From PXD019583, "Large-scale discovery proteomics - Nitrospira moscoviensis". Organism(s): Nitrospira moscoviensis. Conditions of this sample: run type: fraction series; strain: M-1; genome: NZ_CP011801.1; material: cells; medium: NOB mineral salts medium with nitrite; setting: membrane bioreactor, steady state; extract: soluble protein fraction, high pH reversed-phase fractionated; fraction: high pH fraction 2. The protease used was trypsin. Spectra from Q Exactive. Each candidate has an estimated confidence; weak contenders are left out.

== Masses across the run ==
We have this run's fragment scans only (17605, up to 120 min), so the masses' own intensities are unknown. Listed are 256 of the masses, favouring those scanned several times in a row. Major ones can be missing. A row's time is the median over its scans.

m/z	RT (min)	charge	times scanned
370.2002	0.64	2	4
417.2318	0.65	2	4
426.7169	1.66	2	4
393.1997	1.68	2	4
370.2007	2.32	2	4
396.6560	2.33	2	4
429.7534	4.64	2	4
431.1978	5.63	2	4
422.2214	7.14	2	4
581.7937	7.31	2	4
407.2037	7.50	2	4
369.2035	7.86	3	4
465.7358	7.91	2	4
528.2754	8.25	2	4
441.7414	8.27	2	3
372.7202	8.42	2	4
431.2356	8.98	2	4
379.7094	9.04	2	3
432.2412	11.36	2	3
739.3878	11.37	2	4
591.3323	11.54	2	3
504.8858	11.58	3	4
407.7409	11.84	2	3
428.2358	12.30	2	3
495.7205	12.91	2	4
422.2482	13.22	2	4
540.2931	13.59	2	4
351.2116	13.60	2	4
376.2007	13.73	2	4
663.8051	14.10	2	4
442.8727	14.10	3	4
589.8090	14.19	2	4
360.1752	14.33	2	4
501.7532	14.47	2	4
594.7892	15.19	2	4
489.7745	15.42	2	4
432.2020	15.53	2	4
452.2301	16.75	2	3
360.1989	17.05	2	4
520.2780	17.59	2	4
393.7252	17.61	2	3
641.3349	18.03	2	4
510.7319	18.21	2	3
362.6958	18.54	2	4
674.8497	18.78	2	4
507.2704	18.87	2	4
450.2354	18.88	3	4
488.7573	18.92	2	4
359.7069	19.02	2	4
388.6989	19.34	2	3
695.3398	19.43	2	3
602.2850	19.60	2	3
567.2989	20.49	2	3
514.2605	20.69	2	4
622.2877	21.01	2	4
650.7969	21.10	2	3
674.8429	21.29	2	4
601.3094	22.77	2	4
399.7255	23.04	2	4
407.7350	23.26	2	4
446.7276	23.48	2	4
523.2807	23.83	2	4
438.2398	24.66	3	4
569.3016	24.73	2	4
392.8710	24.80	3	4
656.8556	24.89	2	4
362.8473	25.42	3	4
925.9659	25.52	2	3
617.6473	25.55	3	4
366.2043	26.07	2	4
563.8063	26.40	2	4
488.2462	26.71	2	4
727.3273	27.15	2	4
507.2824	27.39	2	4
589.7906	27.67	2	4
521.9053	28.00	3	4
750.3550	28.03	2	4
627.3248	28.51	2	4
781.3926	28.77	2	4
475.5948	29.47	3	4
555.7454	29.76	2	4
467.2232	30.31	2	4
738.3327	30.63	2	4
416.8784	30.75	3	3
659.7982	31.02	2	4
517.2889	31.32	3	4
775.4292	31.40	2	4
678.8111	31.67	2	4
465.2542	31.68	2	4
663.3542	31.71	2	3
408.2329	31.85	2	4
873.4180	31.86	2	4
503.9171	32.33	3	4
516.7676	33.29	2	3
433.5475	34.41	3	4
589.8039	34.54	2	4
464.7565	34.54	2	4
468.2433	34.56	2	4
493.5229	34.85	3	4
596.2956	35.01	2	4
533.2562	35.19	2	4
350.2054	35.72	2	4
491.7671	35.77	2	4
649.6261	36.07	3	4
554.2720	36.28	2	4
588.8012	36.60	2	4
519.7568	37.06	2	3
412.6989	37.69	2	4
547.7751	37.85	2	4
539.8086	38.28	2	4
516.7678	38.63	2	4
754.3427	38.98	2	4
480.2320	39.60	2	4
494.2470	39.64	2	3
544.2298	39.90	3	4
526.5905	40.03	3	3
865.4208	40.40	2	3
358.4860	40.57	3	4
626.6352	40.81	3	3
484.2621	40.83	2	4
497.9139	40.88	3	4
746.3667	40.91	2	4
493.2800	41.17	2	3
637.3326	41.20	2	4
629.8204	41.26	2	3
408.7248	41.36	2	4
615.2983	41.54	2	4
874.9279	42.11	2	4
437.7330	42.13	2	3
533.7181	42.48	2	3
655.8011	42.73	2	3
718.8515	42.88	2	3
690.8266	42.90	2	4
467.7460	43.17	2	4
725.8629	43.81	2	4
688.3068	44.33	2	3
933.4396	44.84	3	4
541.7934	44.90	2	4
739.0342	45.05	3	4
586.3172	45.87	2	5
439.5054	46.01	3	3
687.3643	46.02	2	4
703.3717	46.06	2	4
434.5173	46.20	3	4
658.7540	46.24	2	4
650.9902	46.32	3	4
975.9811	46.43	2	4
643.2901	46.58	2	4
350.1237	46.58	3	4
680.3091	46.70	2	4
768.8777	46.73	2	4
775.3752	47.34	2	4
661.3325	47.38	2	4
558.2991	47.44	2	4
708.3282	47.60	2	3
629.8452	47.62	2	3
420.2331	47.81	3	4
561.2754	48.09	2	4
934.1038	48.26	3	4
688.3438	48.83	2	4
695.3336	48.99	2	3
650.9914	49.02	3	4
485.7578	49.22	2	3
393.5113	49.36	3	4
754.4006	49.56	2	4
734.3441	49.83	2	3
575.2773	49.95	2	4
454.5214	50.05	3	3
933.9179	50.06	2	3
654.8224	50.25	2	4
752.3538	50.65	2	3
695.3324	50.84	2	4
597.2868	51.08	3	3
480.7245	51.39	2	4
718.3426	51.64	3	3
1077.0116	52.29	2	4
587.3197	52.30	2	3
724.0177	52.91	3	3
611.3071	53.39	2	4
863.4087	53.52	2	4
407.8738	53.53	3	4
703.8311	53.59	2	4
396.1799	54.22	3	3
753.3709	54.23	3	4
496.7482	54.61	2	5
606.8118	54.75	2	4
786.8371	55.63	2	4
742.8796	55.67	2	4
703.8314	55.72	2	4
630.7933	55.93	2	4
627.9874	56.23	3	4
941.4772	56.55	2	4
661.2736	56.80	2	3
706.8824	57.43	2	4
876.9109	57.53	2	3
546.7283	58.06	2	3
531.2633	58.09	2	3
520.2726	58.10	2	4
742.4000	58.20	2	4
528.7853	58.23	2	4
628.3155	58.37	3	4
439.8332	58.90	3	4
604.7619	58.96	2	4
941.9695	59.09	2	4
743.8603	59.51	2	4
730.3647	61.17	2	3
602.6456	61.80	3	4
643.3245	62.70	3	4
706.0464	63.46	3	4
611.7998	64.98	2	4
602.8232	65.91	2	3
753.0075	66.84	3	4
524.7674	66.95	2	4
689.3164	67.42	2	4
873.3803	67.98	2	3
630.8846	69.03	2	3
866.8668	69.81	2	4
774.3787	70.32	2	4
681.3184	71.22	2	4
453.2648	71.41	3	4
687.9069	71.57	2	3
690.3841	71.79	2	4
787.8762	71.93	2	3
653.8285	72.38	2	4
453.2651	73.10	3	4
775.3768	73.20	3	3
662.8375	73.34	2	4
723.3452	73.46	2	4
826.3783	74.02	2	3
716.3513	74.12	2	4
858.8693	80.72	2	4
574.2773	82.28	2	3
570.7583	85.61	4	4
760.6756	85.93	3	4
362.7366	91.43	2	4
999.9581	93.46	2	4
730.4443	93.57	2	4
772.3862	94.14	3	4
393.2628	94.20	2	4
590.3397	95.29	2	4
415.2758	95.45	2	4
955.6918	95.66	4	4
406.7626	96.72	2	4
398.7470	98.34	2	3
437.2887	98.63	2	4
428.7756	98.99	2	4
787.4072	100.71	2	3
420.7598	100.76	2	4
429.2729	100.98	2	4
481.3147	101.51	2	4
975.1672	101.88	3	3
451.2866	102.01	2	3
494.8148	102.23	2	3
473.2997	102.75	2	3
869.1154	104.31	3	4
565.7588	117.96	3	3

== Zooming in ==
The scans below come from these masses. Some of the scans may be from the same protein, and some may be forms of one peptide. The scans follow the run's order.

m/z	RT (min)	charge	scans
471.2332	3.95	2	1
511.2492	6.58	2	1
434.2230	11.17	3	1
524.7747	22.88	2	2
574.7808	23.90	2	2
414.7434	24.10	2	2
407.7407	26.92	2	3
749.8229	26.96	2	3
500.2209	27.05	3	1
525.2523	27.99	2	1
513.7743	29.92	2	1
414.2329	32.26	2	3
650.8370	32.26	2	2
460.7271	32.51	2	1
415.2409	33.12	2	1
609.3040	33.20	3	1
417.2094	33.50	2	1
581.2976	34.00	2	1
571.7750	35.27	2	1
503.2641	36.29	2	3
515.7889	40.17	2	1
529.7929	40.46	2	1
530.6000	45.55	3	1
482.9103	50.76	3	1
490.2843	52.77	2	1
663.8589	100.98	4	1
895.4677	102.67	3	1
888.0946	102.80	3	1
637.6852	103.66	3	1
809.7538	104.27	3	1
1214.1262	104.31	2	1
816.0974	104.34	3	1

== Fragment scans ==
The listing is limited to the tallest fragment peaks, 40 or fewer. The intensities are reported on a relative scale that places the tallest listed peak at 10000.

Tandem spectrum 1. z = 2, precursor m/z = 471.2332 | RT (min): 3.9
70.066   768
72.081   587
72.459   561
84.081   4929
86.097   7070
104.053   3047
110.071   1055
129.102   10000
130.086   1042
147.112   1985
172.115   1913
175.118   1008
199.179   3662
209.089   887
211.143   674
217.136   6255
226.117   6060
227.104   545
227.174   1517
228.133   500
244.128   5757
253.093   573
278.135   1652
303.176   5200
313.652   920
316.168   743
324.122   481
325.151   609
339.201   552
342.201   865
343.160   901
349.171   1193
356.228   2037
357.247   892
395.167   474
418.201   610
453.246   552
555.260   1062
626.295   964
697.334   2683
Best candidate: MLAAHDQR
Match confidence: 99%
Protein: Peptidase M24 (NITMOv2_0188, A0A0K2G6Q5)
Labelled peaks: 86.10 = imm L/I | 104.05 = imm M | 110.07 = imm H | 175.12 = y1 | 217.14 = a2 | 253.09 = int(HD) | 278.14 = y4^2 | 303.18 = y2 | 313.65 = y5^2 | 316.17 = b3 | 349.17 = y6^2 | 395.17 = int(AAHD) | 418.20 = y3 | 555.26 = y4 | 626.30 = y5 | 697.33 = y6

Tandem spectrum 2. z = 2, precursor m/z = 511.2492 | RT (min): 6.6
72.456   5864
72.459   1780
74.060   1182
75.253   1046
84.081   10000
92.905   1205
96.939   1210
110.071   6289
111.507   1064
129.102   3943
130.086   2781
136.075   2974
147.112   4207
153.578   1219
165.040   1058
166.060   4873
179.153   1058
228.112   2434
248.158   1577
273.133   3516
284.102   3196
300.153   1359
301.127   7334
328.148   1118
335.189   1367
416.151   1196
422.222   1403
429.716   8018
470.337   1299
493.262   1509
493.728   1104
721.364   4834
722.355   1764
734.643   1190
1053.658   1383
Best candidate: YHDLASSTK
Match confidence: 99%
Protein: Uncharacterized protein (NITMOv2_0503, A0A0K2G7W3)
Labelled peaks: 74.06 = imm T | 84.08 = imm K-17 | 110.07 = imm H | 129.10 = y1-18 | 130.09 = y1-17 | 136.08 = imm Y | 147.11 = y1 | 248.16 = y2 | 273.13 = a2 | 300.15 = int(DLA) | 301.13 = b2 | 335.19 = y3 | 416.15 = b3 | 422.22 = y4 | 429.72 = y8^2 | 493.26 = y5 | 721.36 = y7

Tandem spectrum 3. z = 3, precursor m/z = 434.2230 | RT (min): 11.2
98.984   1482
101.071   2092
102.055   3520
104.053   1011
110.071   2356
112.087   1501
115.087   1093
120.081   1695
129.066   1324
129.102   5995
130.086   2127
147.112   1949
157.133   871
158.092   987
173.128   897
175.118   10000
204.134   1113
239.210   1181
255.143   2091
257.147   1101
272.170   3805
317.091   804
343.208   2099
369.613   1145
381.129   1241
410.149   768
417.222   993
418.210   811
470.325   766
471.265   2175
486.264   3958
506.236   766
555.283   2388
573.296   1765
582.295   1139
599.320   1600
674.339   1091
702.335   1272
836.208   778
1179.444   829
Best candidate: RITDSEQQAPR
Match confidence: 99%
Protein: Putative dCTP deaminase (NITMOv2_3786, A0A0K2GHR9)
Labelled peaks: 101.07 = imm Q | 102.06 = imm E | 112.09 = imm R-17 | 158.09 = y1-17 | 175.12 = y1 | 255.14 = y2-17 | 272.17 = y2 | 343.21 = y3 | 471.27 = y4 | 486.26 = b4 | 555.28 = b5-18 | 573.30 = b5 | 582.30 = y5-17 | 599.32 = y5 | 674.34 = a6 | 702.34 = b6

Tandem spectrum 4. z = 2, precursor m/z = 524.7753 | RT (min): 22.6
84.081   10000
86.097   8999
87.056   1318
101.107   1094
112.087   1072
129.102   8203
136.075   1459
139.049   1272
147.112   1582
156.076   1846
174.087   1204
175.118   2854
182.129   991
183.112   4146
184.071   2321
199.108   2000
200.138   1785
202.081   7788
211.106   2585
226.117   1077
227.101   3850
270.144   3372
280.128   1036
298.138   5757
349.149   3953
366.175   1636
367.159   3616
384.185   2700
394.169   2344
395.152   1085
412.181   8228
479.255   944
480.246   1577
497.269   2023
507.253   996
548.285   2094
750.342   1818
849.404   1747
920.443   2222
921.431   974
Best candidate: KAVSDLMER
Match confidence: 99%
Protein: Glycerol-3-phosphate dehydrogenase [NAD(P)+] (gpsA, A0A0K2G7I1)
Labelled peaks: 84.08 = imm K-17 | 86.10 = imm L/I | 101.11 = a1 | 112.09 = imm R-17 | 175.12 = y1 | 182.13 = b2-18 | 183.11 = b2-17 | 200.14 = b2 | 367.16 = y6-17^2 | 548.29 = y4 | 750.34 = y6 | 849.40 = y7 | 920.44 = y8

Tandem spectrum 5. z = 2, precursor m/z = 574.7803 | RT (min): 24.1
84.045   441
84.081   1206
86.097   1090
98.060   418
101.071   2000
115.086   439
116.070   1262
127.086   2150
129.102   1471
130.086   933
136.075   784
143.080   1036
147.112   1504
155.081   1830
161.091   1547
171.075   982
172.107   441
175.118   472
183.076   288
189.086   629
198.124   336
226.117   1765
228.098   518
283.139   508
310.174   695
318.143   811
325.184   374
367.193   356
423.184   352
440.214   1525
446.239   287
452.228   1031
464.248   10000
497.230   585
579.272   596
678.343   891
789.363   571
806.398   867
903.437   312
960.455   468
Best candidate: STGPQVDPGYK
Match confidence: 99%
Protein: Putative dCTP deaminase (NITMOv2_3786, A0A0K2GHR9)
Labelled peaks: 84.05 = imm Q-17 | 84.08 = imm K-17 | 101.07 = imm Q | 127.09 = int(GP-28) | 129.10 = y1-18 | 130.09 = y1-17 | 136.08 = imm Y | 147.11 = y1 | 155.08 = int(GP) | 161.09 = a2 | 171.08 = b2-18 | 189.09 = b2 | 198.12 = int(PQ-28) | 226.12 = int(PQ) | 228.10 = b3-18 | 283.14 = int(GPQ) | 310.17 = y2 | 318.14 = int(PGY) | 325.18 = int(PQV) | 367.19 = y3 | 440.21 = int(PQVD) | 446.24 = y4-18 | 452.23 = y8^2 | 464.25 = y4 | 579.27 = y5 | 678.34 = y6 | 789.36 = y7-17 | 806.40 = y7 | 903.44 = y8

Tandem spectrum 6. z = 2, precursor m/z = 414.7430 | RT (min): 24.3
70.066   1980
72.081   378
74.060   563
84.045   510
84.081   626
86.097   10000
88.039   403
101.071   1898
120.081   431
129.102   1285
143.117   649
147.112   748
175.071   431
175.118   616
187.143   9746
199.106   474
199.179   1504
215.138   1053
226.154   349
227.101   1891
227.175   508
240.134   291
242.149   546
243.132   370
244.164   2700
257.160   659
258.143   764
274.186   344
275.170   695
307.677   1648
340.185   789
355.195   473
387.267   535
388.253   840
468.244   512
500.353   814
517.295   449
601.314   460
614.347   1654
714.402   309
Best candidate: TLPEIQK
Match confidence: 98%
Protein: UDP-glucose 4-epimerase (capD, A0A0K2GG11)
Labelled peaks: 70.07 = imm P | 74.06 = a1 | 84.05 = imm E-18 | 84.08 = imm K-17 | 86.10 = imm L/I | 101.07 = imm Q | 129.10 = y1-18 | 147.11 = y1 | 187.14 = a2 | 199.11 = int(PE-28) | 215.14 = b2 | 227.10 = int(PE) | 242.15 = int(IQ) | 243.13 = int(EI) | 257.16 = y2-18 | 258.14 = y2-17 | 275.17 = y2 | 307.68 = y5^2 | 340.19 = int(LPE) | 388.25 = y3 | 468.24 = int(PEIQ) | 517.30 = y4 | 614.35 = y5

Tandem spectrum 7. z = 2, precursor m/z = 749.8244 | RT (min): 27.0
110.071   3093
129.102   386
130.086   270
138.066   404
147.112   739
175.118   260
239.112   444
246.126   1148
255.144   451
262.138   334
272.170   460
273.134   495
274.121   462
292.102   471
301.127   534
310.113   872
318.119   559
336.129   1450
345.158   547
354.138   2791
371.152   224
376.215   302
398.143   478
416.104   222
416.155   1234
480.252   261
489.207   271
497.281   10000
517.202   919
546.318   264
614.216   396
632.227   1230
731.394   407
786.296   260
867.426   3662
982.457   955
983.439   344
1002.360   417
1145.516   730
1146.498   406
Best candidate: DTHYDPASDPGAPR
Match confidence: 90%
Protein: EVE domain-containing protein (NITMOv2_4415, A0A0K2GIL6)
Labelled peaks: 110.07 = imm H | 175.12 = y1 | 239.11 = int(TH) | 255.14 = y2-17 | 272.17 = y2 | 273.13 = int(HY-28) | 301.13 = int(HY) | 336.13 = b3-18 | 354.14 = b3 | 371.15 = int(DPAS) | 416.16 = int(HYD) | 480.25 = y5-17 | 489.21 = a4 | 497.28 = y5 | 517.20 = b4 | 614.22 = b5-18 | 632.23 = b5 | 867.43 = y9 | 982.46 = y10 | 1145.52 = y11

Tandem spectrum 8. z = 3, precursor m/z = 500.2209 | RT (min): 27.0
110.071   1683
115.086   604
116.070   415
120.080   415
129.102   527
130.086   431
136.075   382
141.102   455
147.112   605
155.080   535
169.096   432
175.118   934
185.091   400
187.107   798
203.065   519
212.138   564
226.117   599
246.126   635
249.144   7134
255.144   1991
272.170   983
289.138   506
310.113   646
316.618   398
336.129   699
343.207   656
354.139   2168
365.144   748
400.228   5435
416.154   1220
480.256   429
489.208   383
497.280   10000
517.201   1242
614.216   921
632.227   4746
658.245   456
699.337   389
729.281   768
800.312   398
Same neutral mass as scan 7, in a different charge state and at about the same time. Recurring here: scan 7's b3, b4, b5, y1, y2 and y5.
Best candidate: DTHYDPASDPGAPR
Match confidence: 99%
Protein: EVE domain-containing protein (NITMOv2_4415, A0A0K2GIL6)
Labelled peaks: 110.07 = imm H | 136.08 = imm Y | 141.10 = int(PA-28) | 155.08 = int(PG) | 169.10 = int(PA) | 175.12 = y1 | 203.07 = int(SD) | 226.12 = int(PGA) | 249.14 = y5^2 | 255.14 = y2-17 | 272.17 = y2 | 316.62 = b5^2 | 336.13 = b3-18 | 343.21 = y3 | 354.14 = b3 | 365.14 = b6^2 | 400.23 = y4 | 416.15 = int(HYD) | 480.26 = y5-17 | 489.21 = a4 | 497.28 = y5 | 517.20 = b4 | 614.22 = b5-18 | 632.23 = b5 | 699.34 = y7 | 729.28 = b6 | 800.31 = b7

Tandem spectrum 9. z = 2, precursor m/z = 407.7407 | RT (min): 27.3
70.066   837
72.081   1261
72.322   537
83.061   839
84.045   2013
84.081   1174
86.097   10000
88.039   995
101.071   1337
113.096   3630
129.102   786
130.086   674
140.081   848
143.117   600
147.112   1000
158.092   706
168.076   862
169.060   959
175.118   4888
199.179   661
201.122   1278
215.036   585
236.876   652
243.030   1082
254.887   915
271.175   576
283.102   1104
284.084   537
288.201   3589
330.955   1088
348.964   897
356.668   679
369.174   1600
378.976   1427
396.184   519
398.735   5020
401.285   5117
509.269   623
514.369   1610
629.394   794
Best candidate: QGDILIR
Match confidence: 99%
Protein: UDP-glucose 4-epimerase (capD, A0A0K2GG11)
Labelled peaks: 84.05 = imm Q-17 | 86.10 = imm L/I | 88.04 = imm D | 101.07 = a1 | 158.09 = a2 | 168.08 = b2-18 | 169.06 = b2-17 | 175.12 = y1 | 271.18 = y2-17 | 283.10 = b3-18 | 284.08 = b3-17 | 288.20 = y2 | 396.18 = b4-18 | 398.74 = precursor-18^2 | 401.29 = y3 | 509.27 = b5-18 | 514.37 = y4 | 629.39 = y5

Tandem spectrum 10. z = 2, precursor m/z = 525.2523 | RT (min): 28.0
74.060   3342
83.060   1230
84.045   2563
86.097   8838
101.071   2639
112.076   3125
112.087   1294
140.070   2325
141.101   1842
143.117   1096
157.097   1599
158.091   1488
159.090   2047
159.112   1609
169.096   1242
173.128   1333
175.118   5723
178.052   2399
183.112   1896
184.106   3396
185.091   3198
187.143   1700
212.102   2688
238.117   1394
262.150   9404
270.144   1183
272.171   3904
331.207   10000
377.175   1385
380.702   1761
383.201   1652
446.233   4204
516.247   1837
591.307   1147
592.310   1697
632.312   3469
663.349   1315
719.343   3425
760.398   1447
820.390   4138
Best candidate: QTTSWDGVR
Match confidence: 99%
Protein: EVE domain-containing protein (NITMOv2_4415, A0A0K2GIL6)
Labelled peaks: 74.06 = imm T | 84.05 = imm Q-17 | 101.07 = a1 | 112.09 = imm R-17 | 158.09 = y1-17 | 159.09 = imm W | 175.12 = y1 | 212.10 = b2-18 | 331.21 = y3 | 446.23 = y4 | 516.25 = precursor-18^2 | 632.31 = y5 | 719.34 = y6 | 820.39 = y7

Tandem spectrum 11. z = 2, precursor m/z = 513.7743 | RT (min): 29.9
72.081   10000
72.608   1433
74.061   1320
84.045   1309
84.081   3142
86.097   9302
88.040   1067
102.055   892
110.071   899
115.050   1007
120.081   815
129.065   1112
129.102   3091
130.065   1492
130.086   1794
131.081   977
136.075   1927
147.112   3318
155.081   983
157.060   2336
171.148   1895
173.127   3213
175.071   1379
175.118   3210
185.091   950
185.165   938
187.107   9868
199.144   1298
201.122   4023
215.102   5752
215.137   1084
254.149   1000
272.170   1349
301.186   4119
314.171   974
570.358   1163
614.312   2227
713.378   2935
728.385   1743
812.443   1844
Best candidate: DVVVTPDGPK
Match confidence: 99%
Protein: DUF374 domain-containing protein (NITMOv2_3531, A0A0K2GG50)
Labelled peaks: 72.08 = imm V | 74.06 = imm T | 84.08 = imm K-17 | 88.04 = a1 | 129.10 = y1-18 | 130.09 = y1-17 | 147.11 = y1 | 155.08 = int(GP) | 171.15 = int(VV-28) | 173.13 = int(VT-28) | 187.11 = a2 | 199.14 = int(VV) | 201.12 = int(VT) | 215.10 = b2 | 301.19 = y3 | 314.17 = b3 | 614.31 = y6 | 713.38 = y7 | 812.44 = y8

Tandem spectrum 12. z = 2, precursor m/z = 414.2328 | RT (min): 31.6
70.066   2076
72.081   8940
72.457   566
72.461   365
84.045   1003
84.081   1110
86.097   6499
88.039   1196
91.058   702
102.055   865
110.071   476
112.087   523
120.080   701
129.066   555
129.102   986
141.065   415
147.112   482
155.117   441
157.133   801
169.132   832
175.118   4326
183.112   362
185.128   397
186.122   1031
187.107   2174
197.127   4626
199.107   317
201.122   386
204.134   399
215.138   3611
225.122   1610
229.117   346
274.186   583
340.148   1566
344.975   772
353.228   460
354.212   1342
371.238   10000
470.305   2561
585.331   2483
Best candidate: ELDVPVR
Match confidence: 99%
Protein: Glycogen synthase (glgA, A0A0K2GFS6)
Labelled peaks: 70.07 = imm P | 72.08 = imm V | 84.05 = imm E-18 | 86.10 = imm L/I | 88.04 = imm D | 102.06 = a1 | 112.09 = imm R-17 | 169.13 = int(VP-28) | 175.12 = y1 | 197.13 = int(VP) | 201.12 = int(LD-28) | 215.14 = a2 | 225.12 = b2-18 | 229.12 = int(LD) | 274.19 = y2 | 340.15 = b3-18 | 353.23 = y3-18 | 354.21 = y3-17 | 371.24 = y3 | 470.31 = y4 | 585.33 = y5

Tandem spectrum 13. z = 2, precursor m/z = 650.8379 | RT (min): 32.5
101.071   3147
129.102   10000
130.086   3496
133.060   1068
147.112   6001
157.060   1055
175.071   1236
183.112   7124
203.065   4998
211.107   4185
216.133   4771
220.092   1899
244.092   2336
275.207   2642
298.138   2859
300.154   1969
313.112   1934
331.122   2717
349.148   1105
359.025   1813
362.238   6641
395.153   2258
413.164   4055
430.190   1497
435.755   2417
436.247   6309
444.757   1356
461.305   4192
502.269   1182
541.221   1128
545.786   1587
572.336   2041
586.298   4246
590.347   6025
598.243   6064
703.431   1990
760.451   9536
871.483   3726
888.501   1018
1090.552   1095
Best candidate: [-17.0265]-QVSDQGIEVSKK
Match confidence: 99%
Protein: Uncharacterized protein (NITMOv2_3600, A0A0K2GHA6)
Labelled peaks: 101.07 = imm Q | 129.10 = y1-18 | 130.09 = y1-17 | 147.11 = y1 | 175.07 = int(SD-28) | 183.11 = a2 | 203.07 = int(SD) | 211.11 = b2 | 216.13 = int(SK) | 244.09 = int(DQ) | 275.21 = y2 | 298.14 = b3 | 300.15 = int(GIE) | 313.11 = int(SDQ-18) | 331.12 = int(SDQ) | 362.24 = y3 | 395.15 = b4-18 | 413.16 = b4 | 430.19 = int(VSDQ) | 435.76 = y8-18^2 | 436.25 = y8-17^2 | 444.76 = y8^2 | 461.31 = y4 | 502.27 = y9^2 | 541.22 = b5 | 545.79 = y10^2 | 572.34 = y5-18 | 590.35 = y5 | 598.24 = b6 | 703.43 = y6 | 760.45 = y7 | 871.48 = y8-17 | 888.50 = y8

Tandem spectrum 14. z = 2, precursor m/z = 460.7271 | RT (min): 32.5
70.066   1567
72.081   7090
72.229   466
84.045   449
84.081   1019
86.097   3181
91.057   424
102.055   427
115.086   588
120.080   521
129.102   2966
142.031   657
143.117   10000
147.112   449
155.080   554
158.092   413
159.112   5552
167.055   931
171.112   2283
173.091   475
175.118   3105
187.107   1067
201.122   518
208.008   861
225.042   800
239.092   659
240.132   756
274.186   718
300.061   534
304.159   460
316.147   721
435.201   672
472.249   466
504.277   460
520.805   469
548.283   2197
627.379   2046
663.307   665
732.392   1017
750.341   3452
Compared with scan 4, the neutral mass is about 128.10 Da lighter. The peaks in common include scan 4's y1, y4 and y6.
Best candidate: AVSDLMER
Match confidence: 99%
Protein: Glycerol-3-phosphate dehydrogenase [NAD(P)+] (gpsA, A0A0K2G7I1)
Labelled peaks: 72.08 = imm V | 84.05 = imm E-18 | 86.10 = imm L/I | 102.06 = imm E | 143.12 = a2 | 158.09 = y1-17 | 159.11 = int(VS-28) | 171.11 = b2 | 175.12 = y1 | 187.11 = int(VS) | 240.13 = b3-18 | 304.16 = y2 | 316.15 = int(SDL) | 435.20 = y3 | 548.28 = y4 | 663.31 = y5 | 750.34 = y6

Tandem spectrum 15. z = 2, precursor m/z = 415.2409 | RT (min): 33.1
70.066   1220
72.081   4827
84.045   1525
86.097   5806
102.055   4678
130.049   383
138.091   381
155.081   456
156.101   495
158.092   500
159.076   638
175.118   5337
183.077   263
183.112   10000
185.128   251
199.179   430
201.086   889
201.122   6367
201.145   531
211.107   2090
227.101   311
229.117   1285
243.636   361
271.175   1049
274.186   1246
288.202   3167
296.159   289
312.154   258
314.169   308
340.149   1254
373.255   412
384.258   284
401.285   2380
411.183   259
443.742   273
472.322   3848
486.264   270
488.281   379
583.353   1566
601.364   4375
Best candidate: EVEALLR
Match confidence: 99%
Protein: UDP-glucose 4-epimerase (capD, A0A0K2GG11)
Labelled peaks: 72.08 = imm V | 84.05 = imm E-18 | 86.10 = imm L/I | 102.06 = a1 | 158.09 = y1-17 | 175.12 = y1 | 183.08 = int(EA-18) | 185.13 = int(AL) | 201.09 = int(EA) | 201.12 = a2 | 211.11 = b2-18 | 229.12 = b2 | 271.18 = y2-17 | 288.20 = y2 | 296.16 = int(EAL-18) | 314.17 = int(EAL) | 340.15 = b3-18 | 384.26 = y3-17 | 401.29 = y3 | 411.18 = b4-18 | 472.32 = y4 | 583.35 = y5-18 | 601.36 = y5

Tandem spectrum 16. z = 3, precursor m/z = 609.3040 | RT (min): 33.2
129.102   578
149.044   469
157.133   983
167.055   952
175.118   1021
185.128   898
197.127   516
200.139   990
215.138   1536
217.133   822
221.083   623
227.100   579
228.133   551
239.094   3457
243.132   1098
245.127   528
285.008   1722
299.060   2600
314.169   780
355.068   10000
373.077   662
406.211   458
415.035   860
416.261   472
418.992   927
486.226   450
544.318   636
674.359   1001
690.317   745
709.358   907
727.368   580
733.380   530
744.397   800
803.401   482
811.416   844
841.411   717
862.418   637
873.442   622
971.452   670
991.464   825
Best candidate: ETGRPVSPEEAEQIQR
Match confidence: 90%
Protein: Putative Phosphoglycolate phosphatase (NITMOv2_2001, A0A0K2GBU9)
Labelled peaks: 175.12 = y1 | 416.26 = y3 | 544.32 = y4 | 709.36 = b7-18 | 727.37 = b7 | 744.40 = y6 | 873.44 = y7

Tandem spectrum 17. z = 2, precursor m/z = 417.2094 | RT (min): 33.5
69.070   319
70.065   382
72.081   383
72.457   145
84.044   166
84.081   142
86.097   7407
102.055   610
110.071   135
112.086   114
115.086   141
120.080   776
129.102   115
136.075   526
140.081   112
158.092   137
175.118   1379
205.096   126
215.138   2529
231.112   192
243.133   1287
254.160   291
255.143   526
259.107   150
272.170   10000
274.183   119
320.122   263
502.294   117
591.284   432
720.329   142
Best candidate: IEFGDPR
Match confidence: 98%
Protein: UDP-glucose 4-epimerase (capD, A0A0K2GG11)
Labelled peaks: 70.07 = imm P | 84.04 = imm E-18 | 86.10 = imm L/I | 102.06 = imm E | 112.09 = imm R-17 | 120.08 = imm F | 158.09 = y1-17 | 175.12 = y1 | 205.10 = int(FG) | 215.14 = a2 | 243.13 = b2 | 254.16 = y2-18 | 255.14 = y2-17 | 272.17 = y2 | 320.12 = int(FGD) | 591.28 = y5 | 720.33 = y6

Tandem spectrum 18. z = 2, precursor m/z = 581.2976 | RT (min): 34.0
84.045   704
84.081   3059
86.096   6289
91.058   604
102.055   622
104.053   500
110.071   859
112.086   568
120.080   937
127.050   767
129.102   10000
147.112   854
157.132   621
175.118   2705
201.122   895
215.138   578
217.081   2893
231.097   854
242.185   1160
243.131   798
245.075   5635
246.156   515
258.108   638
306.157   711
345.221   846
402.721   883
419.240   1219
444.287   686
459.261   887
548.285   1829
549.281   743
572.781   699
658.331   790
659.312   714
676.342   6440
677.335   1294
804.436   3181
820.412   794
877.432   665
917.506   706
Best candidate: DELKQELMR
Match confidence: 99%
Protein: UDP-glucose 4-epimerase (capD, A0A0K2GG11)
Labelled peaks: 84.05 = imm E-18 | 84.08 = imm K-17 | 86.10 = imm L/I | 102.06 = imm E | 104.05 = imm M | 112.09 = imm R-17 | 175.12 = y1 | 215.14 = int(EL-28) | 217.08 = a2 | 242.19 = int(LK) | 243.13 = int(EL) | 245.08 = b2 | 258.11 = int(QE) | 306.16 = y2 | 402.72 = y6^2 | 419.24 = y3 | 459.26 = y7^2 | 548.29 = y4 | 572.78 = precursor-17^2 | 658.33 = y5-18 | 659.31 = y5-17 | 676.34 = y5 | 804.44 = y6 | 917.51 = y7

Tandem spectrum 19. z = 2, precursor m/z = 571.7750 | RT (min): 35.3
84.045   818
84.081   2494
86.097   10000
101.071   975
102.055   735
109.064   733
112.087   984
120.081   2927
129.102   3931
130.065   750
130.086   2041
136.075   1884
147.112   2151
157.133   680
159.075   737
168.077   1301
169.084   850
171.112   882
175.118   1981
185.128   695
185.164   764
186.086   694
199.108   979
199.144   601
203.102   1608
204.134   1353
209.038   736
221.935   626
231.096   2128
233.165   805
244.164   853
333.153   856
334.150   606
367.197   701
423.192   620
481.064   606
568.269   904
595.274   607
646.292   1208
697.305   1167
Best candidate: QGFIEGGSYGK
Match confidence: 99%
Protein: Putative dCTP deaminase (NITMOv2_3786, A0A0K2GHR9)
Labelled peaks: 84.05 = imm E-18 | 84.08 = imm K-17 | 86.10 = imm L/I | 101.07 = a1 | 102.06 = imm E | 120.08 = imm F | 129.10 = y1-18 | 130.09 = y1-17 | 136.08 = imm Y | 147.11 = y1 | 168.08 = b2-18 | 186.09 = b2 | 204.13 = y2 | 333.15 = b3 | 367.20 = y3 | 568.27 = y6 | 697.31 = y7

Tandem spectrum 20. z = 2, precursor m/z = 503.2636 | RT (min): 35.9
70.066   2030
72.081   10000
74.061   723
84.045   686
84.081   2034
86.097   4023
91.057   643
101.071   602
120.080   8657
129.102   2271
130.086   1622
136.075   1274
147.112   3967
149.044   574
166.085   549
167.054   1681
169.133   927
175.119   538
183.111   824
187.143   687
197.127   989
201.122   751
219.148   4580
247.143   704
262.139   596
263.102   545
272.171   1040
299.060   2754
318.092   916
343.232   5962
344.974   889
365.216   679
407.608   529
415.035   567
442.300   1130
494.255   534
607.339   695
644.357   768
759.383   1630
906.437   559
Best candidate: VFDSDVPVK
Match confidence: 99%
Protein: UDP-glucose 4-epimerase (capD, A0A0K2GG11)
Labelled peaks: 70.07 = imm P | 72.08 = imm V | 84.08 = imm K-17 | 120.08 = imm F | 129.10 = y1-18 | 130.09 = y1-17 | 147.11 = y1 | 169.13 = int(VP-28) | 197.13 = int(VP) | 219.15 = a2 | 247.14 = b2 | 263.10 = int(FD) | 318.09 = int(DSD) | 343.23 = y3 | 442.30 = y4 | 494.26 = precursor-18^2 | 644.36 = y6 | 759.38 = y7

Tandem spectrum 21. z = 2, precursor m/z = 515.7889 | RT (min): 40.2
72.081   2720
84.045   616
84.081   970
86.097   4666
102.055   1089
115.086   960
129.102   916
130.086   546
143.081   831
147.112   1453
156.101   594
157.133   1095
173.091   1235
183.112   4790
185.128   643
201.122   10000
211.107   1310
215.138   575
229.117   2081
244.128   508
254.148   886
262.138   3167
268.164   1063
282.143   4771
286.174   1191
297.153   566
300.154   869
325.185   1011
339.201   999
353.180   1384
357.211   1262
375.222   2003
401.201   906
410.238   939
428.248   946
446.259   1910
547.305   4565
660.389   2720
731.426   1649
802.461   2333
Best candidate: EVAAITALDK
Match confidence: 99%
Protein: Beta-N-acetylglucosaminidase (nagZ, A0A0K2G6R4)
Labelled peaks: 72.08 = imm V | 84.05 = imm E-18 | 84.08 = imm K-17 | 86.10 = imm L/I | 102.06 = a1 | 115.09 = int(AA-28) | 129.10 = y1-18 | 130.09 = y1-17 | 143.08 = int(AA) | 147.11 = y1 | 157.13 = int(AI-28) | 173.09 = int(TA) | 185.13 = int(AI) | 201.12 = a2 | 211.11 = b2-18 | 215.14 = int(IT) | 229.12 = b2 | 244.13 = y2-18 | 262.14 = y2 | 268.16 = int(AIT-18) | 282.14 = b3-18 | 286.17 = int(AIT) | 300.15 = b3 | 353.18 = b4-18 | 357.21 = y3-18 | 375.22 = y3 | 401.20 = int(TALD) | 428.25 = y4-18 | 446.26 = y4 | 547.31 = y5 | 660.39 = y6 | 731.43 = y7 | 802.46 = y8

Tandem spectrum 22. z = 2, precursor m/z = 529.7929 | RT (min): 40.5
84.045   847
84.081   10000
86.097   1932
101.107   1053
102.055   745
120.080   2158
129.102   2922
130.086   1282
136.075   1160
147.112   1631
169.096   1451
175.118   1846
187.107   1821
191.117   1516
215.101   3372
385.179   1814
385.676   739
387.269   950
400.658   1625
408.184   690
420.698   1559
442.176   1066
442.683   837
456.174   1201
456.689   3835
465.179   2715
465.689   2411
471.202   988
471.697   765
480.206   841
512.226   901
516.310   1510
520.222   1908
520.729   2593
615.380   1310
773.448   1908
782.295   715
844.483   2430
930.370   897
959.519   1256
Best candidate: VDAGTVELVR
Match confidence: 99%
Protein: Peptidase M24 (NITMOv2_0188, A0A0K2G6Q5)
Labelled peaks: 84.05 = imm E-18 | 86.10 = imm L/I | 102.06 = imm E | 175.12 = y1 | 187.11 = a2 | 215.10 = b2 | 387.27 = y3 | 516.31 = y4 | 615.38 = y5 | 773.45 = y7 | 844.48 = y8 | 959.52 = y9

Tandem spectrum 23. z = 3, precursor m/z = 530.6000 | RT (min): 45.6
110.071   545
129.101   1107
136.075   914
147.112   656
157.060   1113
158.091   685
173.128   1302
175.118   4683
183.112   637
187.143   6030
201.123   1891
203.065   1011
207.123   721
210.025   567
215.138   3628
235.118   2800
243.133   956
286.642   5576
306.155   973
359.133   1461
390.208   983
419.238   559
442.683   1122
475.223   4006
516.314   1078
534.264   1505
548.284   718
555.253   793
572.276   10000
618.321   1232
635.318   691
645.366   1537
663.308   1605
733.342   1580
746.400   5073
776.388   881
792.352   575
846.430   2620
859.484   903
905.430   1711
Best candidate: IEPHALDELPGQDR
Match confidence: 99%
Protein: Peptidase M24 (NITMOv2_0188, A0A0K2G6Q5)
Labelled peaks: 110.07 = imm H | 158.09 = y1-17 | 175.12 = y1 | 207.12 = int(PH-28) | 215.14 = a2 | 235.12 = int(PH) | 243.13 = b2 | 286.64 = y5^2 | 306.16 = int(PHA) | 419.24 = int(PHAL) | 475.22 = y4 | 534.26 = int(PHALD) | 548.28 = b5 | 555.25 = y5-17 | 572.28 = y5 | 663.31 = int(PHALDE) | 776.39 = b7 | 905.43 = b8
Probably co-isolated: TLLDIDNTR [z=2] - 390.21 = y3 | 618.32 = y5 | 733.34 = y6 | 846.43 = y7

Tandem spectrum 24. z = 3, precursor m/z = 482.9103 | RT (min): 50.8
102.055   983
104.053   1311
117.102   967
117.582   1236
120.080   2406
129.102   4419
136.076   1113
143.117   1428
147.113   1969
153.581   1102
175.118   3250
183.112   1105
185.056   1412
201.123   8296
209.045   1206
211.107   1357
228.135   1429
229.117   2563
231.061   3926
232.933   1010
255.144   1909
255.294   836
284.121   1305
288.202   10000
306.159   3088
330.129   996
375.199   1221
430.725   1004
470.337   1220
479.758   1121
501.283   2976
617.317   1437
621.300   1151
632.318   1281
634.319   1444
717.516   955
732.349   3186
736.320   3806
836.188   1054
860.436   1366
Best candidate: VQFDPKDLEAER
Match confidence: 99%
Protein: Carboxypeptidase regulatory-like domain-containing protein (NITMOv2_0730, A0A0K2G867)
Labelled peaks: 102.06 = imm E | 120.08 = imm F | 175.12 = y1 | 211.11 = b2-17 | 228.14 = b2 | 375.20 = b3 | 430.73 = y7^2 | 617.32 = y5 | 732.35 = y6 | 860.44 = y7

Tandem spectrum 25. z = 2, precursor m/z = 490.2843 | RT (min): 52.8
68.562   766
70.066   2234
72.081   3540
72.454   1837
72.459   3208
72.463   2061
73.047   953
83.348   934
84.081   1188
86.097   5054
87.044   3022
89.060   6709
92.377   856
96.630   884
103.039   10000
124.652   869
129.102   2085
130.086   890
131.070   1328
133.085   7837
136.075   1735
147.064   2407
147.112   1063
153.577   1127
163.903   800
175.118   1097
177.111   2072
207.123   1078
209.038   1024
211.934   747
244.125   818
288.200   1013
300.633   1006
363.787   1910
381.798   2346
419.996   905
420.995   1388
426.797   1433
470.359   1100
Best candidate: unidentified

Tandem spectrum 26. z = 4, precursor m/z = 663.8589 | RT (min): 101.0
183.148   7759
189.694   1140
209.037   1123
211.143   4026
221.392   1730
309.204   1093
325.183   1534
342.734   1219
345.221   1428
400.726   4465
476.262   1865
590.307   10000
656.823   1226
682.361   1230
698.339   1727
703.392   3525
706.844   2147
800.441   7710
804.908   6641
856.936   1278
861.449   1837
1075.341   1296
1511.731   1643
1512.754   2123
Best candidate: IPPYGTALLMTHETLTIPINMIGR
Match confidence: 90%
Protein: Putative dCTP deaminase (NITMOv2_3786, A0A0K2GHR9)
Labelled peaks: 183.15 = a2 | 211.14 = b2 | 325.18 = int(PIN) | 345.22 = y3 | 400.73 = y7^2 | 476.26 = y4 | 590.31 = y5 | 682.36 = b7-18 | 703.39 = y6 | 800.44 = y7 | 861.45 = b16-18^2

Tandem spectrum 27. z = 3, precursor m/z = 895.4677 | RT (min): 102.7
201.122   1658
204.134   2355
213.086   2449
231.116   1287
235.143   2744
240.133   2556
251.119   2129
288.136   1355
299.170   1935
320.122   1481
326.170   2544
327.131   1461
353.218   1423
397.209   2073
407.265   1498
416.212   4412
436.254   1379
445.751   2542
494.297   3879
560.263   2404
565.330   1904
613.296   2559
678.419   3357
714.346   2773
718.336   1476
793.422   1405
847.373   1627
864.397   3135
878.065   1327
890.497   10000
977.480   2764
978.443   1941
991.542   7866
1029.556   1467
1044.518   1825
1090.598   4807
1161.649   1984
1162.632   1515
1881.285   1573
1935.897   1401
Best candidate: EKIGQLFMVGFDGTAVTPDLASFIK
Match confidence: 90%
Protein: Beta-N-acetylglucosaminidase (nagZ, A0A0K2G6R4)
Labelled peaks: 201.12 = int(VT) | 204.13 = y3^2 | 213.09 = int(PD) | 231.12 = int(MV) | 240.13 = b2-18 | 288.14 = int(MVG) | 299.17 = int(IGQ) | 320.12 = int(GFD) | 326.17 = int(PDL) | 353.22 = b3-18 | 397.21 = int(PDLA) | 407.27 = y3 | 445.75 = y8^2 | 494.30 = y4 | 565.33 = y5 | 678.42 = y6 | 890.50 = y8 | 991.54 = y9 | 1029.56 = b9-17 | 1090.60 = y10 | 1161.65 = y11

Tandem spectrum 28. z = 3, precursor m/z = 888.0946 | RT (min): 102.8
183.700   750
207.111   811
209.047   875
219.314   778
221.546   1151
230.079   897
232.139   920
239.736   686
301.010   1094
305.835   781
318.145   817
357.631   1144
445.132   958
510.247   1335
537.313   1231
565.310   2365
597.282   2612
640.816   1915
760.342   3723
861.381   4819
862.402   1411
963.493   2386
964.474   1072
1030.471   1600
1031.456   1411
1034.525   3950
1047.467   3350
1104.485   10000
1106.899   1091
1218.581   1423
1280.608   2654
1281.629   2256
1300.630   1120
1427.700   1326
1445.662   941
Best candidate: SLNIHPTAEAYTFLGWTYSFMGR
Match confidence: 90%
Protein: Tetratricopeptide repeat protein (NITMOv2_0946, A0A0K2G8W4)
Labelled peaks: 232.14 = y2 | 510.25 = y4 | 537.31 = a5 | 565.31 = b5 | 597.28 = y5 | 640.82 = b12-18^2 | 760.34 = y6 | 861.38 = y7 | 963.49 = b9 | 1034.53 = b10 | 1047.47 = y8 | 1104.49 = y9 | 1280.61 = b12-18 | 1281.63 = b12-17 | 1427.70 = b13-18

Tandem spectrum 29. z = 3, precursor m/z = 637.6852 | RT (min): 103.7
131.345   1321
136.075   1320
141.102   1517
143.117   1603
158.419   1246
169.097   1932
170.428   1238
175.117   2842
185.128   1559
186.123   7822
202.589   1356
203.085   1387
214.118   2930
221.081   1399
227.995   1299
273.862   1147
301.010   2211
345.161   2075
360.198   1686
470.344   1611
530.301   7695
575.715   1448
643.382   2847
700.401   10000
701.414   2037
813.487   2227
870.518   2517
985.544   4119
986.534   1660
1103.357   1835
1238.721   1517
Best candidate: NVMALAAGVVDGLGLGLNAR
Match confidence: 99%
Protein: Glycerol-3-phosphate dehydrogenase [NAD(P)+] (gpsA, A0A0K2G7I1)
Labelled peaks: 175.12 = y1 | 185.13 = int(AL) | 186.12 = a2 | 203.09 = int(MA) | 214.12 = b2 | 345.16 = b3 | 360.20 = y3 | 530.30 = y5 | 643.38 = y6 | 700.40 = y7 | 813.49 = y8 | 870.52 = y9 | 985.54 = y10

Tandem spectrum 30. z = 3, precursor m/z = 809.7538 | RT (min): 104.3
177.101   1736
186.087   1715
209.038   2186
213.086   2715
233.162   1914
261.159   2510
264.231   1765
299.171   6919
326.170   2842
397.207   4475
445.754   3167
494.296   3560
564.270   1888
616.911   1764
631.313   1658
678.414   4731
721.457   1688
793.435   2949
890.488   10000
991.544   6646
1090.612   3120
Relative to scan 27, this peptide measures about 257.14 Da lighter. The peaks in common include scan 27's y4, y6, y8, y8^2, y9 and y10.
Best candidate: IGQLFMVGFDGTAVTPDLASFIK
Match confidence: 90%
Protein: Beta-N-acetylglucosaminidase (nagZ, A0A0K2G6R4)
Labelled peaks: 186.09 = int(GQ) | 213.09 = int(PD) | 233.16 = int(LF-28) | 261.16 = int(LF) | 299.17 = b3 | 326.17 = int(PDL) | 397.21 = int(PDLA) | 445.75 = y8^2 | 494.30 = y4 | 678.41 = y6 | 793.44 = y7 | 890.49 = y8 | 991.54 = y9 | 1090.61 = y10

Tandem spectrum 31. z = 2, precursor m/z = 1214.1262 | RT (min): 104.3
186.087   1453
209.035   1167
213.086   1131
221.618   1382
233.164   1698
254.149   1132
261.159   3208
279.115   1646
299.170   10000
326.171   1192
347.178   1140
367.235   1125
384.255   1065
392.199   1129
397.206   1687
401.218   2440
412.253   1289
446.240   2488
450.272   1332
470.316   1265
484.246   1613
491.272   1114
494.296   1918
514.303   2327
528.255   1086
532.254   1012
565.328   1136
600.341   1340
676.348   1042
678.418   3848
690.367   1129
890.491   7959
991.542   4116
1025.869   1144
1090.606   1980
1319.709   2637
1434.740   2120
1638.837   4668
Same neutral mass as scan 30, at another charge and at about the same time. Shared peaks include that scan's b3, y4, y6, y8, y9 and y10.
Best candidate: IGQLFMVGFDGTAVTPDLASFIK
Match confidence: 99%
Protein: Beta-N-acetylglucosaminidase (nagZ, A0A0K2G6R4)
Labelled peaks: 186.09 = int(GQ) | 213.09 = int(PD) | 233.16 = int(LF-28) | 261.16 = int(LF) | 279.12 = int(FM) | 299.17 = b3 | 326.17 = int(PDL) | 384.26 = a4 | 392.20 = int(LFM) | 397.21 = int(PDLA) | 412.25 = b4 | 446.24 = int(GQLF) | 494.30 = y4 | 565.33 = y5 | 678.42 = y6 | 690.37 = b6 | 890.49 = y8 | 991.54 = y9 | 1090.61 = y10 | 1319.71 = y13 | 1434.74 = y14 | 1638.84 = y16

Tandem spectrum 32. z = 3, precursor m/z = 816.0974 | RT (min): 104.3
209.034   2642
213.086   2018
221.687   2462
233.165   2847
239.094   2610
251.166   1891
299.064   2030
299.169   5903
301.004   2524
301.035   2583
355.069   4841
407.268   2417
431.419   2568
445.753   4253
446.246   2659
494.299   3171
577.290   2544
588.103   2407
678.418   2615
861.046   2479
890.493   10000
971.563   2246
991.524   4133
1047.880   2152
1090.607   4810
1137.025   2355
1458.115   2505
Best candidate: IGQLFM[+15.9949]VGFDGTAVTPDLASFIK with an M+3 precursor
Match confidence: 90%
Protein: Beta-N-acetylglucosaminidase (nagZ, A0A0K2G6R4)
Labelled peaks: 213.09 = int(PD) | 299.17 = b3 | 407.27 = y3 | 445.75 = y8^2 | 494.30 = y4 | 678.42 = y6 | 890.49 = y8 | 991.52 = b9-18 | 1090.61 = y10

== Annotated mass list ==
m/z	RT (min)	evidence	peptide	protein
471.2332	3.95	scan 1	MLAAHDQR	Peptidase M24 (A0A0K2G6Q5)
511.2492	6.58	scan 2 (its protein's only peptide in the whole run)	YHDLASSTK	Uncharacterized protein (A0A0K2G7W3) (rests on one peptide)
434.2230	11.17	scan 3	RITDSEQQAPR	Putative dCTP deaminase (A0A0K2GHR9)
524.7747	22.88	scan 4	KAVSDLMER	gpsA
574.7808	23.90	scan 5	STGPQVDPGYK	Putative dCTP deaminase (A0A0K2GHR9)
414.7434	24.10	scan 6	TLPEIQK	capD
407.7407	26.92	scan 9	QGDILIR	capD
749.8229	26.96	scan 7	DTHYDPASDPGAPR	EVE domain-containing protein (A0A0K2GIL6)
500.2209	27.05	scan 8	DTHYDPASDPGAPR	EVE domain-containing protein (A0A0K2GIL6)
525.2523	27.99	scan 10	QTTSWDGVR	EVE domain-containing protein (A0A0K2GIL6)
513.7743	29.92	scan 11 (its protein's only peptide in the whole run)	DVVVTPDGPK	DUF374 domain-containing protein (A0A0K2GG50) (rests on one peptide)
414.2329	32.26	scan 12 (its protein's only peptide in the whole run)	ELDVPVR	glgA (rests on one peptide)
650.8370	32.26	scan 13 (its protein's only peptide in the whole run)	[-17.0265]-QVSDQGIEVSKK	Uncharacterized protein (A0A0K2GHA6) (rests on one peptide)
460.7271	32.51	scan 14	AVSDLMER	gpsA
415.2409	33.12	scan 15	EVEALLR	capD
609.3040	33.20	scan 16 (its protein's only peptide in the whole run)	ETGRPVSPEEAEQIQR	Putative Phosphoglycolate phosphatase (A0A0K2GBU9) (rests on one peptide)
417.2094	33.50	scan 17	IEFGDPR	capD
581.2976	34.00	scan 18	DELKQELMR	capD
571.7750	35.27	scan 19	QGFIEGGSYGK	Putative dCTP deaminase (A0A0K2GHR9)
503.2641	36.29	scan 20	VFDSDVPVK	capD
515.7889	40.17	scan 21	EVAAITALDK	nagZ
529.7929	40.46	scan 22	VDAGTVELVR	Peptidase M24 (A0A0K2G6Q5)
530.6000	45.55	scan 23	IEPHALDELPGQDR	Peptidase M24 (A0A0K2G6Q5)
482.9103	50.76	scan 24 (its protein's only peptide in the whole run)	VQFDPKDLEAER	Carboxypeptidase regulatory-like domain-containing protein (A0A0K2G867) (rests on one peptide)
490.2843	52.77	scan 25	no label	-
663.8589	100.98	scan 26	IPPYGTALLMTHETLTIPINMIGR	Putative dCTP deaminase (A0A0K2GHR9)
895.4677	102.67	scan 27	EKIGQLFMVGFDGTAVTPDLASFIK	nagZ
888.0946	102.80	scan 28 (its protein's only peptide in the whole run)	SLNIHPTAEAYTFLGWTYSFMGR	Tetratricopeptide repeat protein (A0A0K2G8W4) (rests on one peptide)
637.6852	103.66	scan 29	NVMALAAGVVDGLGLGLNAR	gpsA
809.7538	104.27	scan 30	IGQLFMVGFDGTAVTPDLASFIK	nagZ
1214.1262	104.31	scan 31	IGQLFMVGFDGTAVTPDLASFIK	nagZ
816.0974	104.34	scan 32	IGQLFM[+15.9949]VGFDGTAVTPDLASFIK with an M+3 precursor	nagZ

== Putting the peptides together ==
- Scans 1, 22 and 23: 3 peptides of Peptidase M24 (NITMOv2_0188, A0A0K2G6Q5). These scans cover residues 5-12, 74-87 and 125-134 of its 403 residues.
- Scans 3, 5, 19 and 26: 4 peptides of Putative dCTP deaminase (NITMOv2_3786, A0A0K2GHR9). These scans cover residues 63-86, 101-111, 220-230 and 280-290 of its 304 residues.
- Scans 4, 14 and 29: 3 peptides of Glycerol-3-phosphate dehydrogenase [NAD(P)+] (gpsA, A0A0K2G7I1). These scans cover residues 198-217 and 324-332 of its 341 residues.
- Scans 6, 9, 15, 17, 18 and 20: 6 peptides of UDP-glucose 4-epimerase (capD, A0A0K2GG11). These scans cover residues 41-56, 221-227, 244-252 and 322-335 of its 341 residues.
- Scans 7, 8 and 10: 2 peptides of EVE domain-containing protein (NITMOv2_4415, A0A0K2GIL6). These scans cover residues 35-43 and 93-106 of its 164 residues.
- Scans 21, 27, 30, 31 and 32: 3 peptides of Beta-N-acetylglucosaminidase (nagZ, A0A0K2G6R4). These scans cover residues 6-30 and 292-301 of its 367 residues.